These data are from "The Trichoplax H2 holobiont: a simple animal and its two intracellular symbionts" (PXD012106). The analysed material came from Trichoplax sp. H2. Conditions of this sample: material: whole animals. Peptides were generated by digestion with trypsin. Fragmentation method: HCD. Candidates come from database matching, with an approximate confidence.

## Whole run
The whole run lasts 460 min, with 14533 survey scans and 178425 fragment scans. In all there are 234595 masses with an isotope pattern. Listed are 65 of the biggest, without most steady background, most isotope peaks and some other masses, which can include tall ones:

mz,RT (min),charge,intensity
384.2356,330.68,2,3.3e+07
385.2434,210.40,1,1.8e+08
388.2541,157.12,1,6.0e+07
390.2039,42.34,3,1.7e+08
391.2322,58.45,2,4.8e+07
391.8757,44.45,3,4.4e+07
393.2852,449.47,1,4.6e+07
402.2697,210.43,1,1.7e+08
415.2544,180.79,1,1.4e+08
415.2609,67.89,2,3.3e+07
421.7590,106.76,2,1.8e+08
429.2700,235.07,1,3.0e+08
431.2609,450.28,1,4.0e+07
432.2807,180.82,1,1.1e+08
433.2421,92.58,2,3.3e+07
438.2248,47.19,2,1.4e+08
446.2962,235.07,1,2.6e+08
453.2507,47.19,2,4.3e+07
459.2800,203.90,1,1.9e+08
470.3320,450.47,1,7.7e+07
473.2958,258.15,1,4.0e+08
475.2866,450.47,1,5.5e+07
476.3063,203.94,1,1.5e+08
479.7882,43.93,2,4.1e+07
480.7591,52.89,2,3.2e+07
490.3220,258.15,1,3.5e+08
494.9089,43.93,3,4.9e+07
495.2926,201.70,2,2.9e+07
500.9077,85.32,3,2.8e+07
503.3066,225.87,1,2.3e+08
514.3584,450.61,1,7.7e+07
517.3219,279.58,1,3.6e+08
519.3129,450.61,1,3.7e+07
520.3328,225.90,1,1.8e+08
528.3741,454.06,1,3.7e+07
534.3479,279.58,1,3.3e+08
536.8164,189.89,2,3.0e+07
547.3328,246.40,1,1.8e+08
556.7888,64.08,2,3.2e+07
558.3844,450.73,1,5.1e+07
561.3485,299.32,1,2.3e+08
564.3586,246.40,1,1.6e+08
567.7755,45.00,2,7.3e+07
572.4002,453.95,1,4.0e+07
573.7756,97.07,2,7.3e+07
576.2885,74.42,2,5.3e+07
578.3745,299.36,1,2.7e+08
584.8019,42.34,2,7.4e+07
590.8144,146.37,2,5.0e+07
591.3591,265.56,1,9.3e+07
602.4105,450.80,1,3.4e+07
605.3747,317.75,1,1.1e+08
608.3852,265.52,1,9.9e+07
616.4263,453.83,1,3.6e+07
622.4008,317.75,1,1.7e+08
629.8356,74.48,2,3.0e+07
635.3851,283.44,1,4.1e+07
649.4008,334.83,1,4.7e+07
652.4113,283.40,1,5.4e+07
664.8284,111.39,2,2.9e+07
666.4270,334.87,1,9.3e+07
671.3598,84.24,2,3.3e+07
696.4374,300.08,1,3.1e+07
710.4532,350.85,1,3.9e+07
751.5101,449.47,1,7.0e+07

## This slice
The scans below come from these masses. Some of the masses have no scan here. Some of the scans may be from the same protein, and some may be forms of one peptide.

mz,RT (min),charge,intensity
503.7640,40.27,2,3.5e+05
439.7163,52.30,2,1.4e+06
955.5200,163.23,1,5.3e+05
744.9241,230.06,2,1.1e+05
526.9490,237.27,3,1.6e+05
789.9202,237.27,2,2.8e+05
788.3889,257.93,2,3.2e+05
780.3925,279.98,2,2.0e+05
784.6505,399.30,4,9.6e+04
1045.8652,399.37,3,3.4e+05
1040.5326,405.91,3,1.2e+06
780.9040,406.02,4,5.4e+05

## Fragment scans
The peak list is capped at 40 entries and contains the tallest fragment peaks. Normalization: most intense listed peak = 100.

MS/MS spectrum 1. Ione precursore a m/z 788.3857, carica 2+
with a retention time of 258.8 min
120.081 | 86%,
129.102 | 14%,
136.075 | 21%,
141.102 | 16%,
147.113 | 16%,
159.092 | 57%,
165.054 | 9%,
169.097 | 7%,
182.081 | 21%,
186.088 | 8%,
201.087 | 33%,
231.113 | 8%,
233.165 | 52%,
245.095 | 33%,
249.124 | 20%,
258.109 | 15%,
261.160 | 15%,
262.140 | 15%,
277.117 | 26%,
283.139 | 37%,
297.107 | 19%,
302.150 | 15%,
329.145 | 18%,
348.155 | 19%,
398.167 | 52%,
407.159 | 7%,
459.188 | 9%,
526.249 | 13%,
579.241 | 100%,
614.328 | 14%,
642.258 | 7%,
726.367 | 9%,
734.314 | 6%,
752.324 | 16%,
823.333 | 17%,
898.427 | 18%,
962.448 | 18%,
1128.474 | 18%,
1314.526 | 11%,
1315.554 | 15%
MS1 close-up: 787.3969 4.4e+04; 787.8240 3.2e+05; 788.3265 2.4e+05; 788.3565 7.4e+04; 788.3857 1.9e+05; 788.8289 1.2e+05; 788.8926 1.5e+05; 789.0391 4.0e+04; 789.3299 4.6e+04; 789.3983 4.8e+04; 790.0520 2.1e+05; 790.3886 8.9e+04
Proposed peptide: APFGQLPM[+15.9949]LEVDDK
Probability: 90%
Protein: Uncharacterized protein (TRIADDRAFT_34448, B3SEC6, Trichoplax adhaerens)
Annotation: 147.113 y1, 262.140 y2, 962.448 y8, 169.097 b2, 614.328 b6, 129.102 y1-H2O, 141.102 a2, 120.081 F immonium

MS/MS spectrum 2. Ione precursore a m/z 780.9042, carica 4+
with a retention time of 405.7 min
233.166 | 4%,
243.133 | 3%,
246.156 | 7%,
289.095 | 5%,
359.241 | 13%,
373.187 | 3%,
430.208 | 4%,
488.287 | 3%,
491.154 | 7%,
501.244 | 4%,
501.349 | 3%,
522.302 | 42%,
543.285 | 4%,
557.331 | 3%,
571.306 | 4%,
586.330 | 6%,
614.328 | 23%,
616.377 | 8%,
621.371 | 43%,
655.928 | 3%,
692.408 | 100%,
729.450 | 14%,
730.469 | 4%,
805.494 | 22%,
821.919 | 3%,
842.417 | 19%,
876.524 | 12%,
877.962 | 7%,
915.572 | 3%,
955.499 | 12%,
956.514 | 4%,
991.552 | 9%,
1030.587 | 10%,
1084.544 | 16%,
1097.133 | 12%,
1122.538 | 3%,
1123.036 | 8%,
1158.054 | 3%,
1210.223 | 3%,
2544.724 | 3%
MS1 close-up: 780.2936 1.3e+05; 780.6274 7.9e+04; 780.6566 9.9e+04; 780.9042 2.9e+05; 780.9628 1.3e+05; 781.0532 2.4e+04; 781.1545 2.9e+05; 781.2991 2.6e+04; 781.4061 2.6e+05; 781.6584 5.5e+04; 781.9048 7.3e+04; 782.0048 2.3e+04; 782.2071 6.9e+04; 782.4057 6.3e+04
Proposed peptide: APFGQLPMLEVDDKVLC[+57.0215]QSDAIAVYLAR as its M+1 isotope
Probability: 99%
Protein: Uncharacterized protein (TRIADDRAFT_34448, B3SEC6, Trichoplax adhaerens)
Annotation: 246.156 y2, 359.241 y3, 522.302 y4, 621.371 y5, 692.408 y6, 805.494 y7, 876.524 y8, 991.552 y9, 373.187 b4, 501.244 b5, 614.328 b6, 842.417 b8, 955.499 b9, 1084.544 b10, 1122.538 b20(2+), 1158.054 b21(2+), 586.330 a6, 243.133 int(LE), 289.095 int(C[+57.0215]Q), 430.208 int(PFGQ), 491.154 int(C[+57.0215]QSD), 1123.036 b20(2+) M+1

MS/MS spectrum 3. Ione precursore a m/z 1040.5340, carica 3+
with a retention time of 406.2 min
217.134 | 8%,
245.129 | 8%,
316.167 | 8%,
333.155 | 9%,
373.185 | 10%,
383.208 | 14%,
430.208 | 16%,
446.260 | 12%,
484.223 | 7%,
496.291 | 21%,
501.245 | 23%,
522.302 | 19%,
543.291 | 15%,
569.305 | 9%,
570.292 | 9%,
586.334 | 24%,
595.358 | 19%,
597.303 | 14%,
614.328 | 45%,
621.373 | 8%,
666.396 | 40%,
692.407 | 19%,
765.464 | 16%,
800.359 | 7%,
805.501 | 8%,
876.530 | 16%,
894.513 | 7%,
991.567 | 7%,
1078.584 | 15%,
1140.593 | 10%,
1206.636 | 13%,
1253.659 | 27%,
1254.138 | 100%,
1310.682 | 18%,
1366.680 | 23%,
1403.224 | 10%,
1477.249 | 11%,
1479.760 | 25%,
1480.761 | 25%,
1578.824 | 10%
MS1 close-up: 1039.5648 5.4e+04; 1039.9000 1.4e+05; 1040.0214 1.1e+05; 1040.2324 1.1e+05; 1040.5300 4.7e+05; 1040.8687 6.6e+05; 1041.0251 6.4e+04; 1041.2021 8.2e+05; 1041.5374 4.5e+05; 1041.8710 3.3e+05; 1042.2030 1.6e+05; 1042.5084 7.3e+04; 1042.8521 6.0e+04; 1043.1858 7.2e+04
Proposed peptide: APFGQLPMLEVDDKVLC[+57.0215]QSDAIAVYLAR
Probability: 99%
Protein: Uncharacterized protein (TRIADDRAFT_34448, B3SEC6, Trichoplax adhaerens)
Annotation: 522.302 y4, 621.373 y5, 692.407 y6, 805.501 y7, 876.530 y8, 991.567 y9, 496.291 y9(2+), 1078.584 y10, 1206.636 y11, 1366.680 y12, 1479.760 y13, 1578.824 y14, 1253.659 y22(2+), 316.167 b3, 373.185 b4, 501.245 b5, 614.328 b6, 484.223 b5-NH3, 597.303 b6-NH3, 586.334 a6, 217.134 int(PF-CO), 245.129 int(PF), 333.155 int(FGQ), 430.208 int(PFGQ), 543.291 int(PFGQL), 570.292 int(PMLEV), 1480.761 y13 M+1

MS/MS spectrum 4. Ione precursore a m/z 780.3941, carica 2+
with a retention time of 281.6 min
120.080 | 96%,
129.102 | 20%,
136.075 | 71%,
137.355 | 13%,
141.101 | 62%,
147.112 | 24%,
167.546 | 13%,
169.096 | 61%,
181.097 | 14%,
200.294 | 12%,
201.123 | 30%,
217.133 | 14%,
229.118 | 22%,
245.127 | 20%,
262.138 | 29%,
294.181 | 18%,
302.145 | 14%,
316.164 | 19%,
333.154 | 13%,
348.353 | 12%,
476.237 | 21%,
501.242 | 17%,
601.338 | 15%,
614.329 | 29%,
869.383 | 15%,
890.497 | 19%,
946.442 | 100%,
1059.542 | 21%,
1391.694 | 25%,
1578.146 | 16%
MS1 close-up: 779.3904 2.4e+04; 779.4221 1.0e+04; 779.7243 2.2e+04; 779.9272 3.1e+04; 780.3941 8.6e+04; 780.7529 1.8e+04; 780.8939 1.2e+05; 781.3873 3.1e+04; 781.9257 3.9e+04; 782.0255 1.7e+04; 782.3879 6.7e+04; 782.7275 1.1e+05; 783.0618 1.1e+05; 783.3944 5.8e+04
Compared with scan 1, this peptide measures about 15.98 Da lighter. Shared peaks include scan 1's b2, b6, y1 and y2.
Proposed peptide: APFGQLPMLEVDDK
Probability: 99%
Protein: Uncharacterized protein (TRIADDRAFT_34448, B3SEC6, Trichoplax adhaerens)
Annotation: 147.112 y1, 262.138 y2, 476.237 y4, 946.442 y8, 1059.542 y9, 1391.694 y12, 169.096 b2, 316.164 b3, 501.242 b5, 614.329 b6, 129.102 y1-H2O, 141.101 a2, 201.123 int(EV-CO), 217.133 int(PF-CO), 229.118 int(EV), 245.127 int(PF), 333.154 int(FGQ), 120.080 F immonium

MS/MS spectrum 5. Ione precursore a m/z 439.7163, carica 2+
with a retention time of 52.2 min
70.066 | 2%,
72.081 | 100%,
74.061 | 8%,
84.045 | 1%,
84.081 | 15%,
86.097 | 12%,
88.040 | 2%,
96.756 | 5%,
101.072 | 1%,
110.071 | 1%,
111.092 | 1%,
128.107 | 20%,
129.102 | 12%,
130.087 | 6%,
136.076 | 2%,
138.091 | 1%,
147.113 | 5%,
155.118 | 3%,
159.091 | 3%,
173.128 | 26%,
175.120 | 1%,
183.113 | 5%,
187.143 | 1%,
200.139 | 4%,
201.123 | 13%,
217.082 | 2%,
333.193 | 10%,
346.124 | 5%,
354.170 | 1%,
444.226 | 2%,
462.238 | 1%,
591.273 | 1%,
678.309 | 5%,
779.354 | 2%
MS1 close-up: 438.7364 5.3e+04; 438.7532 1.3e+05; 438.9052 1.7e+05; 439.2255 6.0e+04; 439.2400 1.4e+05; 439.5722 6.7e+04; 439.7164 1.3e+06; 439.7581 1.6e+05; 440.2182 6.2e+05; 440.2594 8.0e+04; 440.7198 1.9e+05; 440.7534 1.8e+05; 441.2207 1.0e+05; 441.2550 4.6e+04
Proposed peptide: VTSEEWK
Probability: 99%
Protein: Uncharacterized protein (TRIADDRAFT_34448, B3SEC6, Trichoplax adhaerens)
Annotation: 147.113 y1, 333.193 y2, 462.238 y3, 591.273 y4, 678.309 y5, 779.354 y6, 201.123 b2, 129.102 y1-H2O, 130.087 y1-NH3, 444.226 y3-H2O, 183.113 b2-H2O, 173.128 a2, 217.082 int(SE), 346.124 int(SEE), 72.081 V immonium, 74.061 T immonium, 84.045 E-H2O immonium, 84.081 K-NH3 immonium, 159.091 W immonium

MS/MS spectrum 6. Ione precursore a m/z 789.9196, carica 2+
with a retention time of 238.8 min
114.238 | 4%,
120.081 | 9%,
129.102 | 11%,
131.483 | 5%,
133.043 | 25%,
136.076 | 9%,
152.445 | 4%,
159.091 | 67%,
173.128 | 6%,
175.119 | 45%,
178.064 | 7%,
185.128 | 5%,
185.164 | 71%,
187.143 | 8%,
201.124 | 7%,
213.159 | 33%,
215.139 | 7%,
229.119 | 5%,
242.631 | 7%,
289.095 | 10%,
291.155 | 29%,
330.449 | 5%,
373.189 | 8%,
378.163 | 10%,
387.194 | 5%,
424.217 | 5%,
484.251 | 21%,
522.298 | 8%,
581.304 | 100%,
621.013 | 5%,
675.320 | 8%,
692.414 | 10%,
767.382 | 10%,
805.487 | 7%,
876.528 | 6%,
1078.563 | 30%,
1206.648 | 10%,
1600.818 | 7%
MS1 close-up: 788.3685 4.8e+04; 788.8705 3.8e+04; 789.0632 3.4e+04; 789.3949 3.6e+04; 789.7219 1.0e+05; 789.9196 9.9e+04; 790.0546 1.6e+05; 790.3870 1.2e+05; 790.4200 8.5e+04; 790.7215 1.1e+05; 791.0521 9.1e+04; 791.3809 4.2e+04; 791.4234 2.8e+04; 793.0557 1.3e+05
Relative to scan 3, the neutral mass is about 1540.76 Da lighter. The peaks in common include that scan's y4, y6, y7, y8 and y11.
Proposed peptide: VLC[+57.0215]QSDAIAVYLAR
Probability: 99%
Protein: Uncharacterized protein (TRIADDRAFT_34448, B3SEC6, Trichoplax adhaerens)
Annotation: 175.119 y1, 522.298 y4, 692.414 y6, 805.487 y7, 876.528 y8, 1206.648 y11, 213.159 b2, 373.189 b3, 675.320 y12-NH3(2+), 185.164 a2, 133.043 C(cam) immonium, 136.076 Y immonium

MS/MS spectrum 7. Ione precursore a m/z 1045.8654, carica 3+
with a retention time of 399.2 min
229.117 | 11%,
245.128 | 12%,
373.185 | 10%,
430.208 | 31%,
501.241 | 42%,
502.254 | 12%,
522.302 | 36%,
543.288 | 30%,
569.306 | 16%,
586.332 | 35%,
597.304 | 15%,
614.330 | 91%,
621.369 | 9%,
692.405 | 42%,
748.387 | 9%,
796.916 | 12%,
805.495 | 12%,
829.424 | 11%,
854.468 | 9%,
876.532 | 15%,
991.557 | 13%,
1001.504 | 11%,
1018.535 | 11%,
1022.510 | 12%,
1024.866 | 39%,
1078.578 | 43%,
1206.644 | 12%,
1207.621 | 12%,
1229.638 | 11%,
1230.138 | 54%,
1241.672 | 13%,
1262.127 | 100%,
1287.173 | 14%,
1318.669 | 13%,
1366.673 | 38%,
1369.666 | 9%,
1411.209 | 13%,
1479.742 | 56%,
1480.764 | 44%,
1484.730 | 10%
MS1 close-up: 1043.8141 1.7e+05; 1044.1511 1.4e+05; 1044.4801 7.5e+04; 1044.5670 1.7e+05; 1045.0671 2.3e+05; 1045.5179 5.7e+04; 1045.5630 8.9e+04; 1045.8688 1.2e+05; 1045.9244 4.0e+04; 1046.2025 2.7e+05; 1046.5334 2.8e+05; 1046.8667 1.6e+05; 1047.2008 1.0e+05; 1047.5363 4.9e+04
Against scan 3, the neutral mass is about 15.99 Da heavier. The peaks in common include scan 3's y6, y7, y8, y9, y10, y11, y12 and y13.
Proposed peptide: APFGQLPM[+15.9949]LEVDDKVLC[+57.0215]QSDAIAVYLAR
Probability: 99%
Protein: Uncharacterized protein (TRIADDRAFT_34448, B3SEC6, Trichoplax adhaerens)
Annotation: 522.302 y4, 621.369 y5, 692.405 y6, 805.495 y7, 876.532 y8, 991.557 y9, 1078.578 y10, 1206.644 y11, 1366.673 y12, 1479.742 y13, 1018.535 y18(2+), 373.185 b4, 501.241 b5, 614.330 b6, 597.304 b6-NH3, 586.332 a6, 229.117 int(EV), 245.128 int(PF), 430.208 int(PFGQ), 543.288 int(PFGQL)

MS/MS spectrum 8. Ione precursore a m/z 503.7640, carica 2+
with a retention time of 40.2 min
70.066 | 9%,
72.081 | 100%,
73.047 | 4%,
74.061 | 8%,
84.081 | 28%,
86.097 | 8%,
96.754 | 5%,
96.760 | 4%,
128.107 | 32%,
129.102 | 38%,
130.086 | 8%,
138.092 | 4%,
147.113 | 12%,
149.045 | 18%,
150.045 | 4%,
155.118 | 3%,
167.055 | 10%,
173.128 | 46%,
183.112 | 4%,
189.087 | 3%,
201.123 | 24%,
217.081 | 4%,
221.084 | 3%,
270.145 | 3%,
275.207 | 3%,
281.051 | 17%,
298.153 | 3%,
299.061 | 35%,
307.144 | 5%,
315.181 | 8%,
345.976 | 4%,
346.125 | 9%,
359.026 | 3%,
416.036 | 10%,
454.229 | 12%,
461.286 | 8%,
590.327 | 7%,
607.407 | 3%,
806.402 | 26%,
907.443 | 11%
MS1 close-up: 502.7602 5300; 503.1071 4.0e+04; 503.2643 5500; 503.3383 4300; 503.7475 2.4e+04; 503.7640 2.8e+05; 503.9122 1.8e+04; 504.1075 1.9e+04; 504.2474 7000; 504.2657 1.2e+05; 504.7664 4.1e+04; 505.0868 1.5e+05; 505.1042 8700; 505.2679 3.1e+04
Against scan 5, this peptide measures about 128.10 Da heavier. Recurring here: scan 5's b2 and y1. Shifted by that mass: that scan's y2 to 461.286 (y3 here), y3 to 590.327 (y4 here), y5 to 806.402 (y6 here), y6 to 907.443 (y7 here).
Proposed peptide: VTSEEWKK
Probability: 99%
Protein: Uncharacterized protein (TRIADDRAFT_34448, B3SEC6, Trichoplax adhaerens)
Annotation: 147.113 y1, 275.207 y2, 461.286 y3, 590.327 y4, 806.402 y6, 907.443 y7, 454.229 y7(2+), 201.123 b2, 129.102 y1-H2O, 130.086 y1-NH3, 183.112 b2-H2O, 270.145 b3-H2O, 173.128 a2, 189.087 int(TS), 217.081 int(SE), 315.181 int(WK), 346.125 int(SEE), 72.081 V immonium, 74.061 T immonium, 84.081 K-NH3 immonium

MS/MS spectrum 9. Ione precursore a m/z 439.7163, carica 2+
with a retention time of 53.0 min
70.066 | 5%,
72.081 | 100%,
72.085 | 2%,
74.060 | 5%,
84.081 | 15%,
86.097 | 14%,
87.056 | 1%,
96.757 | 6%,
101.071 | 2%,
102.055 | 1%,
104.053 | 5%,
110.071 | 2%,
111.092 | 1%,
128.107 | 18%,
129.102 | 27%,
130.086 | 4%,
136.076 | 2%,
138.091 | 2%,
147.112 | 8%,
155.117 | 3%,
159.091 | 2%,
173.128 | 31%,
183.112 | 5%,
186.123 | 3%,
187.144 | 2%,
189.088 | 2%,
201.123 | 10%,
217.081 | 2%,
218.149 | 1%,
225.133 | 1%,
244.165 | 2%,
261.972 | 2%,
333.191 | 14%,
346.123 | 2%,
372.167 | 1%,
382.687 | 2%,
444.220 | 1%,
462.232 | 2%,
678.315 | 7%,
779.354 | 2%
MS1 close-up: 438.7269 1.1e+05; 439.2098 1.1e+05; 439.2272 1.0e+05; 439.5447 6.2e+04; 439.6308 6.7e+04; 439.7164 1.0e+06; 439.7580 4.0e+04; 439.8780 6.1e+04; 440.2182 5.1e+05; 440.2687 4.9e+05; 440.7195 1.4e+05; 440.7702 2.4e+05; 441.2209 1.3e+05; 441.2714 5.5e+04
The same precursor as scan 5. Shared peaks include that scan's b2, y1, y2, y3, y5 and y6.
Proposed peptide: VTSEEWK
Probability: 99%
Protein: Uncharacterized protein (TRIADDRAFT_34448, B3SEC6, Trichoplax adhaerens)
Annotation: 147.112 y1, 333.191 y2, 462.232 y3, 678.315 y5, 779.354 y6, 201.123 b2, 129.102 y1-H2O, 130.086 y1-NH3, 444.220 y3-H2O, 183.112 b2-H2O, 173.128 a2, 189.088 int(TS), 217.081 int(SE), 346.123 int(SEE), 72.081 V immonium, 74.060 T immonium, 84.081 K-NH3 immonium, 102.055 E immonium, 159.091 W immonium

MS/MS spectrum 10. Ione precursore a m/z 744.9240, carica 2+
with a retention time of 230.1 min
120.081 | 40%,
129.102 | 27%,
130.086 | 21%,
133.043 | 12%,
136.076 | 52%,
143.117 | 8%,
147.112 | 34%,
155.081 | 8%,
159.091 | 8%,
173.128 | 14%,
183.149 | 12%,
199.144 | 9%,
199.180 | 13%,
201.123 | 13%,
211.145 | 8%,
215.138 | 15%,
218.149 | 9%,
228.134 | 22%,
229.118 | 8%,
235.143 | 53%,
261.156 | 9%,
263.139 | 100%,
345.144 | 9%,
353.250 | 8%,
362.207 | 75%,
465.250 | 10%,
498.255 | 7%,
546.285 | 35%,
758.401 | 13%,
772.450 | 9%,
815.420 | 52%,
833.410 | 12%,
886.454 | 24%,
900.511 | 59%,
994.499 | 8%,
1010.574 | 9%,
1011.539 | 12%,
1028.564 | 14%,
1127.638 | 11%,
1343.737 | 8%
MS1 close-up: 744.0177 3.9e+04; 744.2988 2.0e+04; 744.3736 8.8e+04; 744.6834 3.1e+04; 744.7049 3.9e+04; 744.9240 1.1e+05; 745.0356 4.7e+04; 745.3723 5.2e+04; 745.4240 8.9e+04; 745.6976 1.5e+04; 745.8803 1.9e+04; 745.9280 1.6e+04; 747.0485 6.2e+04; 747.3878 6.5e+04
Proposed peptide: VYVVQGAVNDLIAK
Probability: 99%
Protein: a variant or close relative of Uncharacterized protein (TRIADDRAFT_34448, B3SEC6, Trichoplax adhaerens)
Annotation: 147.112 y1, 218.149 y2, 772.450 y7, 900.511 y9, 1028.564 y10, 1127.638 y11, 263.139 b2, 362.207 b3, 129.102 y1-H2O, 130.086 y1-NH3, 201.123 y2-NH3, 1010.574 y10-H2O, 1011.539 y10-NH3, 235.143 a2, 199.144 int(VV), 228.134 int(VQ), 229.118 int(DL), 136.076 Y immonium

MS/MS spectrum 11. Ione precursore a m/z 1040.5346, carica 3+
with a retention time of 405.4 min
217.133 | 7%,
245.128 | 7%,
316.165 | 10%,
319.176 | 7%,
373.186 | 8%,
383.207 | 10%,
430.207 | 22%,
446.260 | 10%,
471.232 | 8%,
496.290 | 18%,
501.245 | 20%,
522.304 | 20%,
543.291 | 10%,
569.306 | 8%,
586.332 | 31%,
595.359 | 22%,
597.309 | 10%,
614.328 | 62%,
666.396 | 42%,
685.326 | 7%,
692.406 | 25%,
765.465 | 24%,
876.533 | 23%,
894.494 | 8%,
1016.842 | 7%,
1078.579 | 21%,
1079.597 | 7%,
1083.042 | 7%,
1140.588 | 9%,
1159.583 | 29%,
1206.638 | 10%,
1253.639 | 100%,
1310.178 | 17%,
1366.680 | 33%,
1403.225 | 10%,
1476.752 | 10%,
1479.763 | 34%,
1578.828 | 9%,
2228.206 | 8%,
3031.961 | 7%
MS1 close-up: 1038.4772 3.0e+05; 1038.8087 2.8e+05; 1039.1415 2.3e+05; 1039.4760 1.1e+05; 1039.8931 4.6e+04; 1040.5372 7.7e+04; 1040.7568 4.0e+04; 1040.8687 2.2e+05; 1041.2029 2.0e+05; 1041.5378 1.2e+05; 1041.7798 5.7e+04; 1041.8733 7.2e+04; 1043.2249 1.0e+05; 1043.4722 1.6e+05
Same precursor as scan 3. Shared peaks include that scan's y8, y9(2+), y10, y11, y12, y13, y14 and y22(2+).
Proposed peptide: APFGQLPMLEVDDKVLC[+57.0215]QSDAIAVYLAR
Probability: 99%
Protein: Uncharacterized protein (TRIADDRAFT_34448, B3SEC6, Trichoplax adhaerens)
Annotation: 522.304 y4, 692.406 y6, 876.533 y8, 496.290 y9(2+), 1078.579 y10, 1206.638 y11, 1366.680 y12, 1479.763 y13, 1578.828 y14, 1083.042 y19(2+), 1253.639 y22(2+), 1310.178 y23(2+), 316.165 b3, 373.186 b4, 501.245 b5, 614.328 b6, 597.309 b6-NH3, 586.332 a6, 217.133 int(PF-CO), 245.128 int(PF), 430.207 int(PFGQ), 543.291 int(PFGQL), 685.326 int(PMLEVD)

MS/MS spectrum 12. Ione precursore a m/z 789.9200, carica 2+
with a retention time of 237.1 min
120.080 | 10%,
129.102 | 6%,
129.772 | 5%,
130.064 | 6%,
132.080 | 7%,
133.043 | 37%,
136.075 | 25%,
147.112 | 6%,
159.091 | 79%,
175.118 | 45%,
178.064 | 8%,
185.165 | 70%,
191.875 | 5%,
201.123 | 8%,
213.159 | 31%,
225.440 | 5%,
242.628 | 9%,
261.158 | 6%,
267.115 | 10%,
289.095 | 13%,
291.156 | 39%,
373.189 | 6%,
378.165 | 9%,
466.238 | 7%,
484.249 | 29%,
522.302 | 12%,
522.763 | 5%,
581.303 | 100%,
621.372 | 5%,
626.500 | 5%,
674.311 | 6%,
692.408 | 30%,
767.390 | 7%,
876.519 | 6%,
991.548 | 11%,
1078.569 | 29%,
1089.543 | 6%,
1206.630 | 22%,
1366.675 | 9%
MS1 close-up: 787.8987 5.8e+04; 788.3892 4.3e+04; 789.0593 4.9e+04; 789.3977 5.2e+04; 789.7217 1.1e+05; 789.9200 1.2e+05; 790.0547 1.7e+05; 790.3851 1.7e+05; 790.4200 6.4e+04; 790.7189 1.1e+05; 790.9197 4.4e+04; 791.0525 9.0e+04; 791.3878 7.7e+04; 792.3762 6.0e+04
Same precursor as scan 6, but 2 min earlier. Shared peaks include scan 6's b2, b3, y1, y4, y6, y8 and y11.
Proposed peptide: VLC[+57.0215]QSDAIAVYLAR
Probability: 99%
Protein: Uncharacterized protein (TRIADDRAFT_34448, B3SEC6, Trichoplax adhaerens)
Annotation: 175.118 y1, 522.302 y4, 621.372 y5, 692.408 y6, 876.519 y8, 991.548 y9, 1206.630 y11, 1366.675 y12, 213.159 b2, 373.189 b3, 185.165 a2, 289.095 int(C[+57.0215]Q), 133.043 C(cam) immonium, 136.075 Y immonium

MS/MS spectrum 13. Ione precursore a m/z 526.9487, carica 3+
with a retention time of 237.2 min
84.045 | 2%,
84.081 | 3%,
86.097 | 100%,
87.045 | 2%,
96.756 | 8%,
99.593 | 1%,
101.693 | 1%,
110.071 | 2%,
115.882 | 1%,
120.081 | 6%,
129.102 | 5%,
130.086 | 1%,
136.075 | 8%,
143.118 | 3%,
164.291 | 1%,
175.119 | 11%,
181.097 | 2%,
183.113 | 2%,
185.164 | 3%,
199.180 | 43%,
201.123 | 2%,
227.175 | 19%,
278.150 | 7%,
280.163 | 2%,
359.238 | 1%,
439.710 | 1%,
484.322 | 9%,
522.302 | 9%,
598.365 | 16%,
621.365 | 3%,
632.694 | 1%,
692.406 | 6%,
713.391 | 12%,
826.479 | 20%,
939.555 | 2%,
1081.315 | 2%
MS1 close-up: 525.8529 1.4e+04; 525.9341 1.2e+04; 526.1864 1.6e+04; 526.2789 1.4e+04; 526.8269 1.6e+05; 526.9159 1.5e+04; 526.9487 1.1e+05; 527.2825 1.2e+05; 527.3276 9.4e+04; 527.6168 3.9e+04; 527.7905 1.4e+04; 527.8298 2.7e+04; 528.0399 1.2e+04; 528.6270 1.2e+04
Same neutral mass as scan 6, at another charge, but 2 min earlier. Shared peaks include scan 6's y1, y4 and y6.
Proposed peptide: VLC[+57.0215]QSDAIAVYLAR
Probability: 90%
Protein: Uncharacterized protein (TRIADDRAFT_34448, B3SEC6, Trichoplax adhaerens)
Annotation: 175.119 y1, 359.238 y3, 522.302 y4, 621.365 y5, 692.406 y6, 185.164 a2, 84.045 Q-NH3 immonium, 86.097 L/I immonium, 136.075 Y immonium
Likely also present: LLLDNPLVR/2 at m/z 526.83, with 227.175 b2, 484.322 y4, 598.365 y5, 713.391 y6, 826.479 y7, 939.555 y8

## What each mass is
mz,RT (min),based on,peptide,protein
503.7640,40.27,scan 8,VTSEEWKK,Uncharacterized protein (B3SEC6)
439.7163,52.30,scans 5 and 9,VTSEEWK,Uncharacterized protein (B3SEC6)
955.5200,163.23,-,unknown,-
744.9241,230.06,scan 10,VYVVQGAVNDLIAK,a variant or close relative of Uncharacterized protein (B3SEC6)
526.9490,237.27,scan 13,VLC[+57.0215]QSDAIAVYLAR,Uncharacterized protein (B3SEC6)
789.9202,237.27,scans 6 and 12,VLC[+57.0215]QSDAIAVYLAR,Uncharacterized protein (B3SEC6)
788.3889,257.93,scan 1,APFGQLPM[+15.9949]LEVDDK,Uncharacterized protein (B3SEC6)
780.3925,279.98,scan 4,APFGQLPMLEVDDK,Uncharacterized protein (B3SEC6)
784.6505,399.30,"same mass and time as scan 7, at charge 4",APFGQLPM[+15.9949]LEVDDKVLC[+57.0215]QSDAIAVYLAR,Uncharacterized protein (B3SEC6)
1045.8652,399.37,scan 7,APFGQLPM[+15.9949]LEVDDKVLC[+57.0215]QSDAIAVYLAR,Uncharacterized protein (B3SEC6)
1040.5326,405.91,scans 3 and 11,APFGQLPMLEVDDKVLC[+57.0215]QSDAIAVYLAR,Uncharacterized protein (B3SEC6)
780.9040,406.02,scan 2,APFGQLPMLEVDDKVLC[+57.0215]QSDAIAVYLAR as its M+1 isotope,Uncharacterized protein (B3SEC6)

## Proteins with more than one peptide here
- Scans 1, 2, 3, 4, 5, 6, 7, 8, 9, 10, 11, 12 and 13: 6 peptides of Uncharacterized protein (TRIADDRAFT_34448, B3SEC6, Trichoplax adhaerens) or of its close relatives.